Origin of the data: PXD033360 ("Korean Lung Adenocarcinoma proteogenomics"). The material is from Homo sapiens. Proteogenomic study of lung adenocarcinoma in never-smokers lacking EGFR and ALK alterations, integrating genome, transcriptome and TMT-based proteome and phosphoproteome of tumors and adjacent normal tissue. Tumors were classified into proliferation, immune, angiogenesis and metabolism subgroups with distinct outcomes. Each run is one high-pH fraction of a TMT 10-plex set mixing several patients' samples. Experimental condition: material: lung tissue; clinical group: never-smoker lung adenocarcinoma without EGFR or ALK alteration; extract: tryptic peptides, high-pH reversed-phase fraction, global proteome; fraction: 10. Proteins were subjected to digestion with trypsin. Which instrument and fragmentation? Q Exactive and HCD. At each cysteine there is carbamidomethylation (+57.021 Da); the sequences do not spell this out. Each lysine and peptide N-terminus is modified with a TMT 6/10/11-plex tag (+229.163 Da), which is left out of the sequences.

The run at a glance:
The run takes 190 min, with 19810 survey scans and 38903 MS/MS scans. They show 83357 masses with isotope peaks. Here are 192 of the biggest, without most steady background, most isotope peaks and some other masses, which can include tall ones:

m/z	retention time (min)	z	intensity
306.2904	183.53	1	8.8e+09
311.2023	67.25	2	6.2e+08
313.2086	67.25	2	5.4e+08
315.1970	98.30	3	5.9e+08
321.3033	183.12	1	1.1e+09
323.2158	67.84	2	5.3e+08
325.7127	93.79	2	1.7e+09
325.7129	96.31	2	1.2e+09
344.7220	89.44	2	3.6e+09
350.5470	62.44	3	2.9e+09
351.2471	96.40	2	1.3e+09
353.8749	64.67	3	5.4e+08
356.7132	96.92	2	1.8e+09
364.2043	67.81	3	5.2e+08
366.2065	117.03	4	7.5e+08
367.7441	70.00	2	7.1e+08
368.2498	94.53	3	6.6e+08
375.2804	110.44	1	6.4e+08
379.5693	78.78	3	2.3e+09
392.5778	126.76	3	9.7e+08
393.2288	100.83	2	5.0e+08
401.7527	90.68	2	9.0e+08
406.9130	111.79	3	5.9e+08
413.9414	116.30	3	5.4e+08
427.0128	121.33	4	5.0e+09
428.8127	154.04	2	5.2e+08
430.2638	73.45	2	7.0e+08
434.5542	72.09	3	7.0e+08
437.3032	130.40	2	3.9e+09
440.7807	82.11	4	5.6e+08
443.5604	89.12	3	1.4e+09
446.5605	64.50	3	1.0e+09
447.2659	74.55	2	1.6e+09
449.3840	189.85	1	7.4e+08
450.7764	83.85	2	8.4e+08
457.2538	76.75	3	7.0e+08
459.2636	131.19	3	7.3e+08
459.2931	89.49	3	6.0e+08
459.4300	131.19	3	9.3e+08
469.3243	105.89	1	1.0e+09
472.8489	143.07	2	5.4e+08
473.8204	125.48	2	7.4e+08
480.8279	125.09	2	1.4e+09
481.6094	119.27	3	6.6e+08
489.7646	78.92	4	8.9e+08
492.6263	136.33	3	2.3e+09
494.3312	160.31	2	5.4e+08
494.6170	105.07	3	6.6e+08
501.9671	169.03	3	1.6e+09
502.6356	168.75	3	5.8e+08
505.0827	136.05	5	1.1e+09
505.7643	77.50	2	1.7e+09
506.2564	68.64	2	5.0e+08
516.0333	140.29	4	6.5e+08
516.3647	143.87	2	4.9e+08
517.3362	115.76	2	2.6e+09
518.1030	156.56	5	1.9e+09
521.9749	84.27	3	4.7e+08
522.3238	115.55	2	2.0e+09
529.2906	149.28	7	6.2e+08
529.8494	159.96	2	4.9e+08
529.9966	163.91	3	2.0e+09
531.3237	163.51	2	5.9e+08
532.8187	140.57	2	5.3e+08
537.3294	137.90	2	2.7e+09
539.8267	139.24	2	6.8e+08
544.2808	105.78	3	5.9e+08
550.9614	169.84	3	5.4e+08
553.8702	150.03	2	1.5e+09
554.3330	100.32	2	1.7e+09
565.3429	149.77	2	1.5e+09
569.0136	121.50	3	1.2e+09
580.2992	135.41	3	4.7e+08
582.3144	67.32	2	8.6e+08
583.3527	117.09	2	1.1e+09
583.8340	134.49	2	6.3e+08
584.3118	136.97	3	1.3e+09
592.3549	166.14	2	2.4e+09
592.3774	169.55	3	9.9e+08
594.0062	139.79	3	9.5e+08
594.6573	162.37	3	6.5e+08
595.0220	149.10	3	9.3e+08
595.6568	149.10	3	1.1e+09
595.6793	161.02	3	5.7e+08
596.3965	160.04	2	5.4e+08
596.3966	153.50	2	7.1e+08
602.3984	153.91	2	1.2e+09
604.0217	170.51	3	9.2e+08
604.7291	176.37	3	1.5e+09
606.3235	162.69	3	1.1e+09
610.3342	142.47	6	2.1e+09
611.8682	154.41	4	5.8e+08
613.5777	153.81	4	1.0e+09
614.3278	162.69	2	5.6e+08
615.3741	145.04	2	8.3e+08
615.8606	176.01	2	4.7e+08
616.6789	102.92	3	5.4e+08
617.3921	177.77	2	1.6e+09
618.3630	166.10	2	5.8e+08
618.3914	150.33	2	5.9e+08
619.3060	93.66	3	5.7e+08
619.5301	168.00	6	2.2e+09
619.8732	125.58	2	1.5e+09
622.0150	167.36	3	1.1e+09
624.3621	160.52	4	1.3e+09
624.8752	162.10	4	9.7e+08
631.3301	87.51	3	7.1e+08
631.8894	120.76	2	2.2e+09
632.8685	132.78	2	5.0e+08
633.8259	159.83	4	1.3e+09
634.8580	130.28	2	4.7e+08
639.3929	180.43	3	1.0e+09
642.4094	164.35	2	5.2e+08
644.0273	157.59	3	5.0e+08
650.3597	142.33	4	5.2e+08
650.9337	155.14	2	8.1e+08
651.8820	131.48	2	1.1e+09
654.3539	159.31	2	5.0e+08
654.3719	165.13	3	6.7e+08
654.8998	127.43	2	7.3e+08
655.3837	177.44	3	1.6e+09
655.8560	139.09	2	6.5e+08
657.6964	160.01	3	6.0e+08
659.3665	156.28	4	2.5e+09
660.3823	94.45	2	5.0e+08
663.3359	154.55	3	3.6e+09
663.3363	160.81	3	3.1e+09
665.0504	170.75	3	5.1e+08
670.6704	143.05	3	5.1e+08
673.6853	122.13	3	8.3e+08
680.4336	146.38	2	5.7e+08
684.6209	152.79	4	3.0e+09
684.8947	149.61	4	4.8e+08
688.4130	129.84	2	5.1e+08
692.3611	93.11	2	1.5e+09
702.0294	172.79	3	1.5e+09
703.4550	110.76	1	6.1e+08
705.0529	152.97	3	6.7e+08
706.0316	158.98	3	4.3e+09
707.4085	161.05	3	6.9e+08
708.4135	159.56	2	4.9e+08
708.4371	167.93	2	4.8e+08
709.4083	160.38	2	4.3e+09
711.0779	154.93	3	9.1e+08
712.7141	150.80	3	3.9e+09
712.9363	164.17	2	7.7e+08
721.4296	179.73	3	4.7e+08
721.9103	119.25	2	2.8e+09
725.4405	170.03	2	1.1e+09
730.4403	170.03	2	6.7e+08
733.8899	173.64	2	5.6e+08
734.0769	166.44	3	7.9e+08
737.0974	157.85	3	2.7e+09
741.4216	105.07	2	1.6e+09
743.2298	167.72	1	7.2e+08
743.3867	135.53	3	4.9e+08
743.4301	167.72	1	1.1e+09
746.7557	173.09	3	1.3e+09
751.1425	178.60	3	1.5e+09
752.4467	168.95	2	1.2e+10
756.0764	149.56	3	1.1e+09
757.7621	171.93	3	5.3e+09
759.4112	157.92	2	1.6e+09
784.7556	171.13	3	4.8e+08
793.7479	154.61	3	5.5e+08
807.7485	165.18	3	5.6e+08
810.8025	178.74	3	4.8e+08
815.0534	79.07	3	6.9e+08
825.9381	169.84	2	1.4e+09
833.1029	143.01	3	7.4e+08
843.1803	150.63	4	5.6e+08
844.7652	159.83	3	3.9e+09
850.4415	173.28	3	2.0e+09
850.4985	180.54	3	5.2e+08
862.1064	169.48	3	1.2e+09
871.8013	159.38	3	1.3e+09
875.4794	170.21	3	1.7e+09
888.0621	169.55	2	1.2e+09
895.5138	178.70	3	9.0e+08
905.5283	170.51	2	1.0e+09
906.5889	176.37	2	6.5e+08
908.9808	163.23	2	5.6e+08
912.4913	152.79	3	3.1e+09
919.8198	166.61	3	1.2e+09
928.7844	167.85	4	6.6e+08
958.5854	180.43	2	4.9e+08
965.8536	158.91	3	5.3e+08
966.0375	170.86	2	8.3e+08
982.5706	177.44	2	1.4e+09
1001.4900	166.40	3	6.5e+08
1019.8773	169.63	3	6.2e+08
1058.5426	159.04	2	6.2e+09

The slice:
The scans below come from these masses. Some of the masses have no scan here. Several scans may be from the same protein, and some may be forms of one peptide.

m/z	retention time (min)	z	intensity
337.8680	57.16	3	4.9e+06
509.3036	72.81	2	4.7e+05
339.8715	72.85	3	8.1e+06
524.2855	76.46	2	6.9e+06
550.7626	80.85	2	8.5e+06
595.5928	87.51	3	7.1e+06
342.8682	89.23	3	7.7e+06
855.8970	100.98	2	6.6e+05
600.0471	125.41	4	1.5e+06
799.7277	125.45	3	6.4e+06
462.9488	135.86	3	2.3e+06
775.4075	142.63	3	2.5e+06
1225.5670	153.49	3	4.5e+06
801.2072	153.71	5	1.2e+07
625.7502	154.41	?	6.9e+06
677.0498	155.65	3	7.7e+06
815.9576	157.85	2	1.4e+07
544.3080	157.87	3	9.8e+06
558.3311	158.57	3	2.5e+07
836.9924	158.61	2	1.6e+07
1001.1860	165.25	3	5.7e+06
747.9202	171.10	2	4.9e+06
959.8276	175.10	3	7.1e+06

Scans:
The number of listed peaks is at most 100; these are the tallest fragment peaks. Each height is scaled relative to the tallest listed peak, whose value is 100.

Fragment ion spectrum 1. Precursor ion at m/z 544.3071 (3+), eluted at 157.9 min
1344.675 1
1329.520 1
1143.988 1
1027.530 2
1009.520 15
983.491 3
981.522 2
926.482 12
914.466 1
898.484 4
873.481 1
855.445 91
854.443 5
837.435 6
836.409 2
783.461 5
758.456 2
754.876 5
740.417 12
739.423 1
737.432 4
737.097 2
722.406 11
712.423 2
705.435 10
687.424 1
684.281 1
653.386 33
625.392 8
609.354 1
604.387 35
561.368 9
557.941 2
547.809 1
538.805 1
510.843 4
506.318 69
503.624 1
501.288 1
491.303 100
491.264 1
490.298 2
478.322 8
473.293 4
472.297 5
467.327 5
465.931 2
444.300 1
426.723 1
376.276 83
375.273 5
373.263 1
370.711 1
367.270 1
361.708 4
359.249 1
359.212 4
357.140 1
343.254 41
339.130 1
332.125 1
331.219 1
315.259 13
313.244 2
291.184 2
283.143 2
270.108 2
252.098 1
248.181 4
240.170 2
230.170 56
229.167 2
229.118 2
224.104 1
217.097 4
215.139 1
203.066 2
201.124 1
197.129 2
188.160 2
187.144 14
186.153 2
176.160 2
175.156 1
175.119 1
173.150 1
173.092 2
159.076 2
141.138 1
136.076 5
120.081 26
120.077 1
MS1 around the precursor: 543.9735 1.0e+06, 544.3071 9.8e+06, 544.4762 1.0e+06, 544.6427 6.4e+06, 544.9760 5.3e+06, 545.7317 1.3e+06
Match: LYFSDATLDK [0.99]
Labelled peaks: imm(F) at 120.081 | imm(Y) at 136.076 | AT internal at 173.092 | TL-CO internal at 187.144 | TL-H2O internal at 197.129 | LD-CO internal at 201.124 | SD internal at 203.066 | TL internal at 215.139 | LD internal at 229.118 | whole tag at 230.170 | a1 at 315.259 | b1 at 343.254 | y1-NH3 at 359.249 | y1 at 376.276 | y2-H2O at 473.293 | a2 at 478.322 | y2 at 491.303 | b2 at 506.318 | y3 at 604.387 | a3 at 625.392 | b3 at 653.386 | y4-H2O at 687.424 | y4 at 705.435 | a4 at 712.423 | b4-H2O at 722.406 | b4 at 740.417 | y5-H2O at 758.456 | b5-H2O at 837.435 | b5 at 855.445 | y6-H2O at 873.481 | a6 at 898.484 | b6 at 926.482 | b7-H2O at 1009.520 | b7 at 1027.530

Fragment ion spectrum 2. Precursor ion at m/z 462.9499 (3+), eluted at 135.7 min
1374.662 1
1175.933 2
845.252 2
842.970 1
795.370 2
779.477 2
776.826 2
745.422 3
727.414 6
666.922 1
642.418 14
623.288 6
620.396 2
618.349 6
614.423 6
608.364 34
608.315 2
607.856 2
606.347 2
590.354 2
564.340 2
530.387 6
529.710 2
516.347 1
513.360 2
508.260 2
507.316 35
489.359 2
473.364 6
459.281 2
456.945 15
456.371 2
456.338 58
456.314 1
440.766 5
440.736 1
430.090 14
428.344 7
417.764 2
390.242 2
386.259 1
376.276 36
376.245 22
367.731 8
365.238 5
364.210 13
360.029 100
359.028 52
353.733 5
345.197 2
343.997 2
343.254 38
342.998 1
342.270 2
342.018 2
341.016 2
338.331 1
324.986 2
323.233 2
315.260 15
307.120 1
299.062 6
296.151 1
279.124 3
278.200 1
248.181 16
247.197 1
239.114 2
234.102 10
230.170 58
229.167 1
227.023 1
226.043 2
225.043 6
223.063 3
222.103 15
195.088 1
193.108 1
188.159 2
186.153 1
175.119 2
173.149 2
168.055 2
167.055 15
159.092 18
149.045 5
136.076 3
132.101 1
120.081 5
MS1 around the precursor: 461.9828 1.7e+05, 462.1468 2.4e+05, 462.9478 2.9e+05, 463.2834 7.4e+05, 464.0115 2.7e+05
Match: ILWHTMK [0.99]
Labelled peaks: imm(W) at 159.092 | whole tag at 230.170 | HT internal at 239.114 | a1 at 315.260 | b1 at 343.254 | y4-H2O++ at 364.210 | y1 at 376.276 | b4++ at 390.242 | a2 at 428.344 | b5++ at 440.766 | b2 at 456.338 | precursor-H2O+++ at 456.945 | y2 at 507.316 | y3-H2O at 590.354 | y3 at 608.364 | a3 at 614.423 | b3 at 642.418 | y4-H2O at 727.414 | y4 at 745.422 | b4 at 779.477

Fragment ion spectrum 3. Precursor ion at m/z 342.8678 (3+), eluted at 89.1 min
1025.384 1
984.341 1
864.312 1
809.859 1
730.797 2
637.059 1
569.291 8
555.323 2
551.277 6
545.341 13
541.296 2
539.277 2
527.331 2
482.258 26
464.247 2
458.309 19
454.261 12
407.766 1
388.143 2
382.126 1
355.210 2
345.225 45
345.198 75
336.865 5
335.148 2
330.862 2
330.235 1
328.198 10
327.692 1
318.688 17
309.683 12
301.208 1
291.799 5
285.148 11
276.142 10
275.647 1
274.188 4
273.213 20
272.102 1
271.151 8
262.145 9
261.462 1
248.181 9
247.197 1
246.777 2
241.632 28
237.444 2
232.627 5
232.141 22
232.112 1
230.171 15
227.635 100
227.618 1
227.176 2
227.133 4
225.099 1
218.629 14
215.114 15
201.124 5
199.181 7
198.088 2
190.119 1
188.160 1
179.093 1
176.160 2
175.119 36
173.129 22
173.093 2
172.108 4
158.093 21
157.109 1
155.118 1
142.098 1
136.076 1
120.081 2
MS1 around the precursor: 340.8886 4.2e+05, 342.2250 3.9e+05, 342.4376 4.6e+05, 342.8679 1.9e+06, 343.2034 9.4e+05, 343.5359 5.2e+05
Match: DHSLIGR [0.75] / DHSLLGR [0.25]
Labelled peaks (first sequence): y1-H2O at 157.109 | y1-NH3 at 158.093 | SL-CO internal at 173.129 | y1 at 175.119 | LI-CO internal at 199.181 | SL internal at 201.124 | y2-NH3 at 215.114 | HS internal at 225.099 | LI internal at 227.176 | whole tag at 230.171 | y2 at 232.141 | b2-H2O++ at 232.627 | b2++ at 241.632 | b3-H2O++ at 276.142 | b3++ at 285.148 | y3-NH3 at 328.198 | precursor-H2O+++ at 336.865 | b1 at 345.198 | y3 at 345.225 | a2 at 454.261 | y4 at 458.309 | b2-H2O at 464.247 | b2 at 482.258 | y5-H2O at 527.331 | a3 at 541.296 | y5 at 545.341 | b3-H2O at 551.277 | b3 at 569.291

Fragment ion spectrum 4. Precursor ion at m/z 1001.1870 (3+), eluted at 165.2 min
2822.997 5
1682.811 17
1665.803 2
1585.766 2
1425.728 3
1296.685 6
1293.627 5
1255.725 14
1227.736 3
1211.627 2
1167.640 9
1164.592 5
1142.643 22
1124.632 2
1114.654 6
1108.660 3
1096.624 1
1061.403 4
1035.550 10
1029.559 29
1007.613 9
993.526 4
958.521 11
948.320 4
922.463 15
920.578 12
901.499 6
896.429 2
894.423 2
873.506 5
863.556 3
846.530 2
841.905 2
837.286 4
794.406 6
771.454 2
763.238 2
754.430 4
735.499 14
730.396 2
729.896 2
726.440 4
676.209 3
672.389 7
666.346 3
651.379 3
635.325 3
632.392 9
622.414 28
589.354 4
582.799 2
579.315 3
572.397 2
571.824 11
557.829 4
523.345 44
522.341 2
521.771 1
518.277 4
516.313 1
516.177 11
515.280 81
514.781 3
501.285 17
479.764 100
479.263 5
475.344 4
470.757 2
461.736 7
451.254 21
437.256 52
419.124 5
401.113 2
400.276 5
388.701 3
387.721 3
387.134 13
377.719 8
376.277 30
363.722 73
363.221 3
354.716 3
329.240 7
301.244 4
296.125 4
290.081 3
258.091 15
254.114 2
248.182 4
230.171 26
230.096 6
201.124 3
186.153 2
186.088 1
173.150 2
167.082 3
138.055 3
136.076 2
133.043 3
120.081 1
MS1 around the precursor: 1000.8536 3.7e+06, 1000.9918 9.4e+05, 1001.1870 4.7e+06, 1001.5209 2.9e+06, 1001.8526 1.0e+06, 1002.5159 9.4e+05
Match: VADGM[Oxidation]VFGALLPCEECSGQLVFK [0.90]
Labelled peaks: imm(F) at 120.081 | imm(C(cam)) at 133.043 | whole tag at 230.171 | a1 at 301.244 | b1 at 329.240 | y1 at 376.277 | PCE internal at 387.134 | b2 at 400.276 | CEE-H2O internal at 401.113 | CEE internal at 419.124 | PCEE internal at 516.177 | y2 at 523.345 | y3 at 622.414 | PCEEC internal at 676.209 | y4 at 735.499 | b6-CH4SO at 754.430 | PCEECS internal at 763.238 | y12++ at 841.905 | y5-NH3 at 846.530 | y5 at 863.556 | b7-CH4SO at 901.499 | y6 at 920.578 | b8-CH4SO at 958.521 | y7 at 1007.613 | b9-CH4SO at 1029.559 | b10-CH4SO at 1142.643 | y8 at 1167.640 | b11-CH4SO at 1255.725 | y9 at 1296.685 | y10 at 1425.728 | y11 at 1585.766 | y12 at 1682.811

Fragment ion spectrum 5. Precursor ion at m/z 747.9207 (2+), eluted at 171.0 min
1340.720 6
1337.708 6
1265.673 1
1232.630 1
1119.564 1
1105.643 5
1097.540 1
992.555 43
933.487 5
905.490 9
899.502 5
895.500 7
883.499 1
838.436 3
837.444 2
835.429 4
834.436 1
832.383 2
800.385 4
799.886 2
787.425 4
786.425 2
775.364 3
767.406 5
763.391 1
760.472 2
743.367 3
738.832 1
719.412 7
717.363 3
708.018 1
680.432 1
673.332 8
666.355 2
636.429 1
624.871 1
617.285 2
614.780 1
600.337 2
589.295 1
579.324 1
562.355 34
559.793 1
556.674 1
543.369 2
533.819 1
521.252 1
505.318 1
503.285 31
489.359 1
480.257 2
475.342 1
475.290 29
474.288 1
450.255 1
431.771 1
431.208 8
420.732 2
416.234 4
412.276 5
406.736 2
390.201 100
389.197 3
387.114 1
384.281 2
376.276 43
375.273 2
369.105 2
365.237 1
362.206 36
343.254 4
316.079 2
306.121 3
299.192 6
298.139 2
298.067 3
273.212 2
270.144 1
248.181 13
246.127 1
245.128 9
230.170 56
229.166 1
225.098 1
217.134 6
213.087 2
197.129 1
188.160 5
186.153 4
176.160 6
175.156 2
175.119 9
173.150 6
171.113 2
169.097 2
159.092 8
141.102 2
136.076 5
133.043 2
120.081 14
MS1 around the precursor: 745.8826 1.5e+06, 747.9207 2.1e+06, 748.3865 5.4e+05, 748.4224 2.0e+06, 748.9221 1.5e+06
Match: CIPFWWK [0.85] / another sequence or form [0.15]
Labelled peaks: imm(F) at 120.081 | imm(C(cam)) at 133.043 | imm(W) at 159.092 | PF-CO internal at 217.134 | whole tag at 230.170 | PF internal at 245.128 | a1 at 362.206 | y1 at 376.276 | b1 at 390.201 | PFW internal at 431.208 | a2 at 475.290 | b2 at 503.285 | y2 at 562.355 | b3 at 600.337 | PFWW internal at 617.285 | y4 at 895.500 | a5 at 905.490 | b5 at 933.487 | y5 at 992.555 | y6 at 1105.643 | b6 at 1119.564

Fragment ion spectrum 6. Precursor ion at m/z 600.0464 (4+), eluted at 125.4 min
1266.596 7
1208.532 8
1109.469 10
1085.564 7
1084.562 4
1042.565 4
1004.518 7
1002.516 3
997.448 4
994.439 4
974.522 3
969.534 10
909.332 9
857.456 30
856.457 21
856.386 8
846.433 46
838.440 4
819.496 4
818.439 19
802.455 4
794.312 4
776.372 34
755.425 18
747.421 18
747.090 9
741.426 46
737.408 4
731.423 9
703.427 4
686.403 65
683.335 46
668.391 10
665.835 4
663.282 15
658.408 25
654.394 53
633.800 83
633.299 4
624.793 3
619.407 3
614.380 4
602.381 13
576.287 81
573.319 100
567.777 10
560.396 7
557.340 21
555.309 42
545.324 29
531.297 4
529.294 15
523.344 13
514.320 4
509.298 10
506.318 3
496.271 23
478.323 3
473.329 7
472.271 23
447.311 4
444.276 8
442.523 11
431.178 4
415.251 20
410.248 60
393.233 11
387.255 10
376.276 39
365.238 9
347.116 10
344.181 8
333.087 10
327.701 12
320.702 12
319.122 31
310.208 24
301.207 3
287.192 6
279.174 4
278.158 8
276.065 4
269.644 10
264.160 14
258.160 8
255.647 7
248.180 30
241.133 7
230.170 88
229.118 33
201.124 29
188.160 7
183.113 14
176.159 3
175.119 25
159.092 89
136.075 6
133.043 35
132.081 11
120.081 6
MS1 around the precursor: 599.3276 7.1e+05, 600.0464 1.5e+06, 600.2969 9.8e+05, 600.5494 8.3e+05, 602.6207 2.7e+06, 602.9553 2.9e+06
Match: GQGTICWVDCGDAESRK [0.99]
Labelled peaks: imm(C(cam)) at 133.043 | imm(W) at 159.092 | whole tag at 230.170 | DC internal at 276.065 | b1 at 287.192 | y3++ at 310.208 | CW-CO internal at 319.122 | DCG internal at 333.087 | CW internal at 347.116 | y1 at 376.276 | a2 at 387.255 | y5++ at 410.248 | b2 at 415.251 | a3 at 444.276 | b3 at 472.271 | y7++ at 496.271 | a4 at 545.324 | b4-H2O at 555.309 | y8-NH3++ at 567.777 | b4 at 573.319 | y8++ at 576.287 | y3-NH3 at 602.381 | y3 at 619.407 | y9-H2O++ at 624.793 | y9++ at 633.800 | a5 at 658.408 | b5-H2O at 668.391 | y10++ at 683.335 | b5 at 686.403 | y4-NH3 at 731.423 | y11++ at 776.372 | y5-NH3 at 802.455 | a6 at 818.439 | b6 at 846.433 | y12++ at 856.386 | y9 at 1266.596

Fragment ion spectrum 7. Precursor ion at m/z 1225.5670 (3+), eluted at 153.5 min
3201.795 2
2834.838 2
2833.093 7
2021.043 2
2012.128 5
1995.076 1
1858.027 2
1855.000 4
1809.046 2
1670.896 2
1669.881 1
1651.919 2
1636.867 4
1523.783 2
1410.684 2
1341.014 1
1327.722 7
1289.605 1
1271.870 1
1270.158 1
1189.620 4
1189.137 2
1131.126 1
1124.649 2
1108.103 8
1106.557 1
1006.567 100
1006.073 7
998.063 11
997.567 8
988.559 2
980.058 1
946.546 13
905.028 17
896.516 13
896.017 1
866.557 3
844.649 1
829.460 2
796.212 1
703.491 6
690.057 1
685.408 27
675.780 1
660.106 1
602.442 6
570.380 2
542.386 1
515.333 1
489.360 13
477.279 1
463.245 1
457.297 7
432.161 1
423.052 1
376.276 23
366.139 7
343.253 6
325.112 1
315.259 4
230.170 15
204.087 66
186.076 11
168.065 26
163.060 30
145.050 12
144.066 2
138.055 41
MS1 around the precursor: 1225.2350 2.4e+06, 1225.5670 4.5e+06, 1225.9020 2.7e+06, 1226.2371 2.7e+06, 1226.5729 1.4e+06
Match: LNLDGSN[Glycan:HexNAc2Hex9]YTLLK via the M+1 peak [0.90]
Labelled peaks: HexNAc fragment at 138.055 | HexNAc fragment at 144.066 | HexNAc-2H2O at 168.065 | HexNAc-H2O at 186.076 | HexNAc at 204.087 | whole tag at 230.170 | a1 at 315.259 | b1 at 343.253 | HexHexNAc at 366.139 | y1 at 376.276 | b2 at 457.297 | y2 at 489.360 | a3 at 542.386 | b3 at 570.380 | y3 at 602.442 | b4 at 685.408 | y4 at 703.491 | b6 at 829.460 | y5 at 866.557 | Y0++ at 905.028 | Y1++ at 1006.567 | b8 at 1106.557 | Y2++ at 1108.103 | y8 at 1124.649 | Y3++ at 1189.137 | Y4++ at 1270.158 | Y0 at 1809.046 | Y1 at 2012.128

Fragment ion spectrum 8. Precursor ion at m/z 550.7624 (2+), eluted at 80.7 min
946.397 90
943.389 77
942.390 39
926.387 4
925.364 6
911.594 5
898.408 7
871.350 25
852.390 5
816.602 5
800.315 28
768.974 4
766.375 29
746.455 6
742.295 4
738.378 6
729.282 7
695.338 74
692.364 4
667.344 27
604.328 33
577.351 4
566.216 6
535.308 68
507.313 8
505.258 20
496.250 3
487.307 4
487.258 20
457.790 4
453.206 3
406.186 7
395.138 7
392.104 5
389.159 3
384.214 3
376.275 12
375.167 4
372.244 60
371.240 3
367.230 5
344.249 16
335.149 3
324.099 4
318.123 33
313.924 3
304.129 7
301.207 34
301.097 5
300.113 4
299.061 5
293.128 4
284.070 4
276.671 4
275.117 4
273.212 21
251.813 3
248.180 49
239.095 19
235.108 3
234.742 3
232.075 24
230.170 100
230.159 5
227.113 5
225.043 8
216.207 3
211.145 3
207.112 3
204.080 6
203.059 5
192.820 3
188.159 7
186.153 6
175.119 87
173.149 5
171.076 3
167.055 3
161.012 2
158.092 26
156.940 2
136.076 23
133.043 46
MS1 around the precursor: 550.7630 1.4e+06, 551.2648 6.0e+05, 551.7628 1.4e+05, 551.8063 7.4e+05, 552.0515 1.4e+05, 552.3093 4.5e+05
Match: AAYCACR [0.99]
Labelled peaks: imm(C(cam)) at 133.043 | imm(Y) at 136.076 | y1-NH3 at 158.092 | y1 at 175.119 | whole tag at 230.170 | a1 at 273.212 | b1 at 301.207 | y2-NH3 at 318.123 | y2 at 335.149 | a2 at 344.249 | b2 at 372.244 | y3-NH3 at 389.159 | CAC internal at 392.104 | AYC internal at 395.138 | y3 at 406.186 | a3 at 507.313 | b3 at 535.308 | y4 at 566.216 | a4 at 667.344 | b4 at 695.338 | y5 at 729.282 | a5 at 738.378 | b5 at 766.375 | y6 at 800.315

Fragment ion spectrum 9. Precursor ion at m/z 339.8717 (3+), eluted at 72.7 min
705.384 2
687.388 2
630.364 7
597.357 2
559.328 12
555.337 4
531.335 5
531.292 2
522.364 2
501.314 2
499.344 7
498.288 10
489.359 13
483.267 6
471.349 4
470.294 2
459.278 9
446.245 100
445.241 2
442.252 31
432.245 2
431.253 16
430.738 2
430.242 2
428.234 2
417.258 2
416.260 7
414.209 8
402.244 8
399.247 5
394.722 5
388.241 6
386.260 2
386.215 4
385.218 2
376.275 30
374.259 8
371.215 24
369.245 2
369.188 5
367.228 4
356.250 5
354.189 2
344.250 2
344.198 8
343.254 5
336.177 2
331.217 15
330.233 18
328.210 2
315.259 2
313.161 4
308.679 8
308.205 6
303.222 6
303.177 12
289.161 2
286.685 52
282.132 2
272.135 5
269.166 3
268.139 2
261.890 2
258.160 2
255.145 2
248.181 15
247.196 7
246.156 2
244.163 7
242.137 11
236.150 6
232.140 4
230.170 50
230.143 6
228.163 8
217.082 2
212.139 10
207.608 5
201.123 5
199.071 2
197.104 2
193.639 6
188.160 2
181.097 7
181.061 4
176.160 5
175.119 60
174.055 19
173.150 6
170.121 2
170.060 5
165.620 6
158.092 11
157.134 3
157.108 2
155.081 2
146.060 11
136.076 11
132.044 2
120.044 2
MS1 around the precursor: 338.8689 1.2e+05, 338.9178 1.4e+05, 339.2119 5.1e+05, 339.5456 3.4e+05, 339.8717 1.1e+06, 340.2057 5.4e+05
Match: TDLAGRR [0.99]
Labelled peaks: y1-H2O at 157.108 | y1-NH3 at 158.092 | y1 at 175.119 | y4++ at 230.143 | whole tag at 230.170 | y5++ at 286.685 | a1 at 303.222 | b1 at 331.217 | y6++ at 344.198 | y3-NH3 at 371.215 | y3 at 388.241 | b2-H2O at 428.234 | y4-NH3 at 442.252 | b2 at 446.245 | y4 at 459.278 | a3 at 531.335 | y5-NH3 at 555.337 | b3 at 559.328 | b4 at 630.364 | b5 at 687.388

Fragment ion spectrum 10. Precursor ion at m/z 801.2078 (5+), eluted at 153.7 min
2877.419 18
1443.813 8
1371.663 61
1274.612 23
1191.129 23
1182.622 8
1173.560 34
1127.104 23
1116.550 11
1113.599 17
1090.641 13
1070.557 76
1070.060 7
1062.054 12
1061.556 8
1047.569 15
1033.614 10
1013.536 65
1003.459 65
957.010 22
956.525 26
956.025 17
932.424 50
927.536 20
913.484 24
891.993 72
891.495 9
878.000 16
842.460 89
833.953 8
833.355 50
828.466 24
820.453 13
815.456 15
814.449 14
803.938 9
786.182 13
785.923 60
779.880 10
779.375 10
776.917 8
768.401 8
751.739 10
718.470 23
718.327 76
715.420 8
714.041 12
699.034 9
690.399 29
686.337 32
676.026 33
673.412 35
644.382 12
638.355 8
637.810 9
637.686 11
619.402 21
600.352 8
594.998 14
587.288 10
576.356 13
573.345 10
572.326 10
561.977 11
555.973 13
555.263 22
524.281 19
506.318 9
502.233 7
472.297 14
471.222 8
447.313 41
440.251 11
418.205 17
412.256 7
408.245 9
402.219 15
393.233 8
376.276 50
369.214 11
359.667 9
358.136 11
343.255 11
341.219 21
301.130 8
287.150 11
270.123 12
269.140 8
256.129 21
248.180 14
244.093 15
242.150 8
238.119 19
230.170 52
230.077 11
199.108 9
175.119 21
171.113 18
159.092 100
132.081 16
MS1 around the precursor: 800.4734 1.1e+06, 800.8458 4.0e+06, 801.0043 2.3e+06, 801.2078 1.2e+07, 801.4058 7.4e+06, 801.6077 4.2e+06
Match: IETAAM[Oxidation]DGTLRETLVQDNIQWPTGLAVDYHNER [0.90]
Labelled peaks: imm(W) at 159.092 | y1 at 175.119 | whole tag at 230.170 | PTG-H2O internal at 238.119 | GLA internal at 242.150 | PTG internal at 256.129 | LVQ internal at 341.219 | b1 at 343.255 | QDN internal at 358.136 | y5++ at 359.667 | PTGL internal at 369.214 | y3 at 418.205 | PTGLA internal at 440.251 | QDNI internal at 471.222 | b2 at 472.297 | y8++ at 502.233 | y4 at 555.263 | b3 at 573.345 | y10++ at 587.288 | y11++ at 637.810 | b4 at 644.382 | y12++ at 686.337 | b5 at 715.420 | y5 at 718.327 | y13++ at 779.375 | y13++ isotope at 779.880 | y6 at 833.355 | b7-CH4SO at 913.484 | y7 at 932.424 | y8 at 1003.459 | y9 at 1116.550 | y10 at 1173.560 | y11 at 1274.612 | y12 at 1371.663

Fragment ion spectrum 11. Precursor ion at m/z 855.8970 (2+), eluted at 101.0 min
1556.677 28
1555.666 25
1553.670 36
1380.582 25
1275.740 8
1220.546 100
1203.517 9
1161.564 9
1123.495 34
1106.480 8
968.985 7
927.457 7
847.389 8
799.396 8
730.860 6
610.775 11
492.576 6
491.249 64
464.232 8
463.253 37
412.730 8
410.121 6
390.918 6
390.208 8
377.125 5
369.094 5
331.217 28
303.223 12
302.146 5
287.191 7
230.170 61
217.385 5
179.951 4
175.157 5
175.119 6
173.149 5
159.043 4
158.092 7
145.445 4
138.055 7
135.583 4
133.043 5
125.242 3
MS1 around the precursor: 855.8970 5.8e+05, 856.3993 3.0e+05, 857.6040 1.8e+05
Match: TCPPNQFSCASGR [0.99]
Labelled peaks: imm(C(cam)) at 133.043 | y1-NH3 at 158.092 | y1 at 175.119 | whole tag at 230.170 | y3-NH3 at 302.146 | a1 at 303.223 | b1 at 331.217 | y4 at 390.208 | a2 at 463.253 | b2 at 491.249 | y11++ at 610.775 | b5 at 799.396 | precursor-NH3++ at 847.389 | b6 at 927.457 | y10-NH3 at 1106.480 | y10 at 1123.495 | b8 at 1161.564 | y11-NH3 at 1203.517 | y11 at 1220.546 | y12 at 1380.582

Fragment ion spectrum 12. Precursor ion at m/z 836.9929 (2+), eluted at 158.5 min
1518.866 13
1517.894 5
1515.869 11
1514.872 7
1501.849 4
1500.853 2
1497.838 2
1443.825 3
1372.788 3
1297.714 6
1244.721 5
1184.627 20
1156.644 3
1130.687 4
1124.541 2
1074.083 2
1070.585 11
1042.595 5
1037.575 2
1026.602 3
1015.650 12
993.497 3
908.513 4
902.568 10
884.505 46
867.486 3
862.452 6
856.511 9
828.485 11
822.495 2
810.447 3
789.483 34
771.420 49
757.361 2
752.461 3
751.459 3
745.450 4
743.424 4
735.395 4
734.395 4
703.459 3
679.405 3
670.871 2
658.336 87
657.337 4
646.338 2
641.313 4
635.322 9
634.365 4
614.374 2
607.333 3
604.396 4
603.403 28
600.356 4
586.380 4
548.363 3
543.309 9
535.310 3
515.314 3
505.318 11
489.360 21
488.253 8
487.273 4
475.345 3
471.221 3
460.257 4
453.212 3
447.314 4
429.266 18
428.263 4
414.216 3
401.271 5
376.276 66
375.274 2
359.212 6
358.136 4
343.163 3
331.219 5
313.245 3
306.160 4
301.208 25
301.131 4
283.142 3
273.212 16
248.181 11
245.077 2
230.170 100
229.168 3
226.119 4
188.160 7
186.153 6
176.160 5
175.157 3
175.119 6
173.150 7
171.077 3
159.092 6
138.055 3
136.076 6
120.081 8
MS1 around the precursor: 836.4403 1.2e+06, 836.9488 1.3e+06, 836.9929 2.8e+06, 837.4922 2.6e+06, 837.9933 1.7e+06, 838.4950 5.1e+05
Match: AQNDLIWNIK [0.99]
Labelled peaks: imm(W) at 159.092 | whole tag at 230.170 | a1 at 273.212 | WN internal at 301.131 | b1 at 301.208 | NDL internal at 343.163 | QND internal at 358.136 | y1 at 376.276 | a2 at 401.271 | IWN internal at 414.216 | b2 at 429.266 | QNDL internal at 471.221 | y2 at 489.360 | a3 at 515.314 | b3 at 543.309 | y3-NH3 at 586.380 | y3 at 603.403 | b4-NH3 at 641.313 | b4 at 658.336 | a5 at 743.424 | b5 at 771.420 | y4 at 789.483 | precursor-NH3++ at 828.485 | a6 at 856.511 | b6-NH3 at 867.486 | b6 at 884.505 | y5 at 902.568 | y6 at 1015.650 | a7 at 1042.595 | b7 at 1070.585 | y7 at 1130.687 | b8 at 1184.627 | y8 at 1244.721 | b9 at 1297.714 | y9 at 1372.788

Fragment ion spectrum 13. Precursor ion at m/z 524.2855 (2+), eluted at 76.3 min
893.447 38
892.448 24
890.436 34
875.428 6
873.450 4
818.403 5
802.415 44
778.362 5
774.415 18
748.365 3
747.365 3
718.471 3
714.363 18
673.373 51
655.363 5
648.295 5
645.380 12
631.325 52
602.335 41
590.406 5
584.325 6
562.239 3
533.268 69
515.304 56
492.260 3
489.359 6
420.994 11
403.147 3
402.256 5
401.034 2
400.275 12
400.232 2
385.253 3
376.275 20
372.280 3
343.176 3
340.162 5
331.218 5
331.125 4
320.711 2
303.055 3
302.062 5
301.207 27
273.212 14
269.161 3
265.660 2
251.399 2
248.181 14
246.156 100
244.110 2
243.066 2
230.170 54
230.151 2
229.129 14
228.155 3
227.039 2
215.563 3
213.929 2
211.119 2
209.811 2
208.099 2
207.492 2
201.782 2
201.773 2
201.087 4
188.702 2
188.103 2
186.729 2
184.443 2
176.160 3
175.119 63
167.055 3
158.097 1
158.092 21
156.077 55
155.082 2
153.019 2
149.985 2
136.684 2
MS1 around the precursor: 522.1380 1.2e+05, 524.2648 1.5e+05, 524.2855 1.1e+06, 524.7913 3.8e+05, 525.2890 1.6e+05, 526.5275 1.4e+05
Match: AVDSAEAR [0.99]
Labelled peaks: y1-NH3 at 158.092 | y1 at 175.119 | AE internal at 201.087 | y2-NH3 at 229.129 | whole tag at 230.170 | y2 at 246.156 | a1 at 273.212 | b1 at 301.207 | a2 at 372.280 | b2 at 400.275 | DSAE internal at 403.147 | b3 at 515.304 | y5 at 533.268 | b4-H2O at 584.325 | b4 at 602.335 | a5 at 645.380 | y6 at 648.295 | b5-H2O at 655.363 | b5 at 673.373 | y7 at 747.365 | a6 at 774.415 | b6 at 802.415 | b7 at 873.450

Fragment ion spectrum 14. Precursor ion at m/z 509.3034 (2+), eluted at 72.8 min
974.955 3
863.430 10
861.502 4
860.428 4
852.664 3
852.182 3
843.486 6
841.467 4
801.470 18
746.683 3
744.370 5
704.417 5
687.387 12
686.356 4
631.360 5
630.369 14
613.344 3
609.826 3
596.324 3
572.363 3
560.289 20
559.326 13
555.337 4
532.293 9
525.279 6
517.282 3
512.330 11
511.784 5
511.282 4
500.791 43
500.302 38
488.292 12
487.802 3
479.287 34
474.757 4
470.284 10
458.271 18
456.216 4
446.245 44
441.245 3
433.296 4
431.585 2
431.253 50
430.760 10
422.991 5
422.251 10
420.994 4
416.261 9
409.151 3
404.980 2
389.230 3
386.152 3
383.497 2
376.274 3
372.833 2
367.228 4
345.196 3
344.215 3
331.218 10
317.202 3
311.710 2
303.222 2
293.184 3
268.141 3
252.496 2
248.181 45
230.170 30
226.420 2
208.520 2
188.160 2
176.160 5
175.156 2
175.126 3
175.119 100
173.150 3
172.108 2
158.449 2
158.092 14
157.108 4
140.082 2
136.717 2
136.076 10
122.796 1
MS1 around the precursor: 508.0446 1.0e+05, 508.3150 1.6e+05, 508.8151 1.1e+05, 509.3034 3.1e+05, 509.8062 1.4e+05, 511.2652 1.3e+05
The same neutral mass as scan 9, at another charge and at about the same time. Recurring here: scan 9's b1, b2, b3, b4, b5 and y1.
Match: TDLAGRR [0.95]
Labelled peaks: y1-H2O at 157.108 | y1-NH3 at 158.092 | y1 at 175.119 | whole tag at 230.170 | a1 at 303.222 | b1 at 331.218 | b6++ at 422.251 | b2 at 446.245 | precursor-H2O++ at 500.302 | precursor-NH3++ at 500.791 | y5-NH3 at 555.337 | b3 at 559.326 | y5 at 572.363 | b4 at 630.369 | b5 at 687.387 | b6 at 843.486

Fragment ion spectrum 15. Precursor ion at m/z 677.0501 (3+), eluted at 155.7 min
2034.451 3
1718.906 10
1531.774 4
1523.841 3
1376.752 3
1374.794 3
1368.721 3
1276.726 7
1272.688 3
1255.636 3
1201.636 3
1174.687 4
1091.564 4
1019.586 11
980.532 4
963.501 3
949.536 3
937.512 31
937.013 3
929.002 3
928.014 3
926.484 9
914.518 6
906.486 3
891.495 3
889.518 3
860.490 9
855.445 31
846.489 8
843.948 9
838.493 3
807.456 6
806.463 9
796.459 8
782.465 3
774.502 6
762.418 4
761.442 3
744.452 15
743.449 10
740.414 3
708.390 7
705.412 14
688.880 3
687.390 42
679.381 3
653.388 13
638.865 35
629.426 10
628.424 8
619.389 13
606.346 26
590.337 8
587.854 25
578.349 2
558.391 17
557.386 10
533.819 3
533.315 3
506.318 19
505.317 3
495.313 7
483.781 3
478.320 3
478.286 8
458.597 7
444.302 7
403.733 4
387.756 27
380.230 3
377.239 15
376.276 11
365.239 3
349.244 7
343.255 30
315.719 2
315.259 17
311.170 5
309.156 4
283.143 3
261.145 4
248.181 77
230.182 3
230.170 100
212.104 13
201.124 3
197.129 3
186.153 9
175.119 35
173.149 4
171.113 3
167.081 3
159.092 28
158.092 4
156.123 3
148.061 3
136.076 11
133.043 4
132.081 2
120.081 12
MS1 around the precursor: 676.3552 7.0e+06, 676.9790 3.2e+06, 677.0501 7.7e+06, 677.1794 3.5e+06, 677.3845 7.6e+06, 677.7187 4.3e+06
Against scan 1, this peptide measures about 398.23 Da heavier. The peaks in common include that scan's b1, b2, b3, b4, b5 and b6. Shifted by that mass: scan 1's y1 to 774.502 (y4 here).
Match: LYFSDATLDKIER [0.99]
Labelled peaks: imm(F) at 120.081 | imm(Y) at 136.076 | y1-NH3 at 158.092 | y1 at 175.119 | whole tag at 230.170 | a1 at 315.259 | b1 at 343.255 | y4++ at 387.756 | a2 at 478.320 | b2 at 506.318 | y8++ at 587.854 | b3 at 653.388 | y10++ at 688.880 | b4 at 740.414 | y11++ at 762.418 | y4 at 774.502 | y12++ at 843.948 | b5 at 855.445 | b6 at 926.484 | b12++ at 928.014 | y8 at 1174.687 | b9 at 1255.636 | y9-NH3 at 1272.688 | y10 at 1376.752 | y11 at 1523.841

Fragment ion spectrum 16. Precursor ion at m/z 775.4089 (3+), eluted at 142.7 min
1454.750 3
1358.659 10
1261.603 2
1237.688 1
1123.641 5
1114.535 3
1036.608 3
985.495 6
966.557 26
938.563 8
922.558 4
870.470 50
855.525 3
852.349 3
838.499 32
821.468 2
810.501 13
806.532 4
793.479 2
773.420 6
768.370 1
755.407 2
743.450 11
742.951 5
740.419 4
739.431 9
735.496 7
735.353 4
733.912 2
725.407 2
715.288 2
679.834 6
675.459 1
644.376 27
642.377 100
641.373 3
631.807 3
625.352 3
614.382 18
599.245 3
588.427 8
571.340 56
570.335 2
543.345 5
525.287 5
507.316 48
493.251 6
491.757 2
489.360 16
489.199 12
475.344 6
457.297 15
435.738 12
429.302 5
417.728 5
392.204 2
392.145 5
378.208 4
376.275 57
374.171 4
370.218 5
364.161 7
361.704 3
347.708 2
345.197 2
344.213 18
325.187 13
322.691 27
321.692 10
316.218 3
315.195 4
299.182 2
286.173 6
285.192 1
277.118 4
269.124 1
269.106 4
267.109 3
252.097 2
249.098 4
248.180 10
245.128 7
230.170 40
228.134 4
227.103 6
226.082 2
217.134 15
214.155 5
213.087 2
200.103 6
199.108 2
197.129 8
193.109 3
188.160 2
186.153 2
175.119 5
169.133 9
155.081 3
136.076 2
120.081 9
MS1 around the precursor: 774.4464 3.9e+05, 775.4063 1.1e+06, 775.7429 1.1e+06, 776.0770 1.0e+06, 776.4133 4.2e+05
Match: NLNAPVQPFEDPEHMK [0.99]
Labelled peaks: imm(F) at 120.081 | PV-CO internal at 169.133 | PV internal at 197.129 | PE-CO internal at 199.108 | DP internal at 213.087 | PF-CO internal at 217.134 | PE internal at 227.103 | LN internal at 228.134 | whole tag at 230.170 | PF internal at 245.128 | EH-H2O internal at 249.098 | EH internal at 267.109 | HM internal at 269.106 | FE internal at 277.118 | a1 at 316.218 | y3++ at 322.691 | PVQ internal at 325.187 | b1 at 344.213 | PEH internal at 364.161 | PFE internal at 374.171 | y1 at 376.275 | y4-H2O++ at 378.208 | FED internal at 392.145 | a2 at 429.302 | y5++ at 435.738 | b2 at 457.297 | PFED internal at 489.199 | y6++ at 493.251 | y2 at 507.316 | a3 at 543.345 | b3 at 571.340 | a4 at 614.382 | b4-NH3 at 625.352 | b4 at 642.377 | y3 at 644.376 | y9++ at 679.834 | PFEDPE internal at 715.288 | y10-NH3++ at 735.353 | b5 at 739.431 | y4-H2O at 755.407 | y4 at 773.420 | a6 at 810.501 | b6-NH3 at 821.468 | b6 at 838.499 | y5 at 870.470 | a7 at 938.563 | b7 at 966.557 | y6 at 985.495 | y7 at 1114.535 | y8 at 1261.603 | y9 at 1358.659 | b11 at 1454.750

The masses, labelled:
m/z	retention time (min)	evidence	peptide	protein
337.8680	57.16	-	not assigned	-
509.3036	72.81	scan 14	TDLAGRR	IFT27
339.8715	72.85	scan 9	TDLAGRR	IFT27
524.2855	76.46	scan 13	AVDSAEAR	IFT27
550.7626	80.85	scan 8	AAYCACR	LRP1
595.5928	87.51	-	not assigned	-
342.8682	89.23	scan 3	DHSLIGR (I or L uncertain)	LRP1 (or a close relative)
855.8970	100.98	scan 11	TCPPNQFSCASGR	LRP1
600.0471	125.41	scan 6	GQGTICWVDCGDAESRK	PDIA5
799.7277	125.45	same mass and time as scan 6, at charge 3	GQGTICWVDCGDAESRK	PDIA5
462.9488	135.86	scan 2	ILWHTMK	RANBP2
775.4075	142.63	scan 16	NLNAPVQPFEDPEHMK	LRP1
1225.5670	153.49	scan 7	LNLDGSN[Glycan:HexNAc2Hex9]YTLLK via the M+1 peak	LRP1
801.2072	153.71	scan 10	IETAAM[Oxidation]DGTLRETLVQDNIQWPTGLAVDYHNER	LRP1
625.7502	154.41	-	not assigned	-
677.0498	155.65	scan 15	LYFSDATLDKIER	LRP1
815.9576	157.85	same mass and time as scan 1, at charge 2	LYFSDATLDK	LRP1
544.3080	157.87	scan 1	LYFSDATLDK	LRP1
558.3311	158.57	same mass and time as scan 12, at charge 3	AQNDLIWNIK	PARP1
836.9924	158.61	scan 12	AQNDLIWNIK	PARP1
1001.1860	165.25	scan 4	VADGM[Oxidation]VFGALLPCEECSGQLVFK	PARP1
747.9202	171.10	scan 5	CIPFWWK	LRP1 (or a close relative)
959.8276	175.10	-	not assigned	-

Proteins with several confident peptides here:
- Scans 1, 3, 5, 7, 8, 10, 11, 15 and 16: 9 peptides of Prolow-density lipoprotein receptor-related protein 1 (LRP1, Q07954). These scans cover residues 935-947, 2219-2234, 2391-2403, 3042-3053, 3166-3172, 3346-3352, 3804-3810 and 4026-4058 of its 4544 residues. 2 of the peptides could also come from a close relative.
- Scans 4 and 12: 2 peptides of Poly [ADP-ribose] polymerase 1 (PARP1, P09874). These scans cover residues 240-249 and 283-305 of its 1014 residues.
- Scans 9, 13 and 14: 2 peptides of Intraflagellar transport protein 27 homolog (IFT27, Q9BW83). These scans cover residues 125-139 of its 186 residues.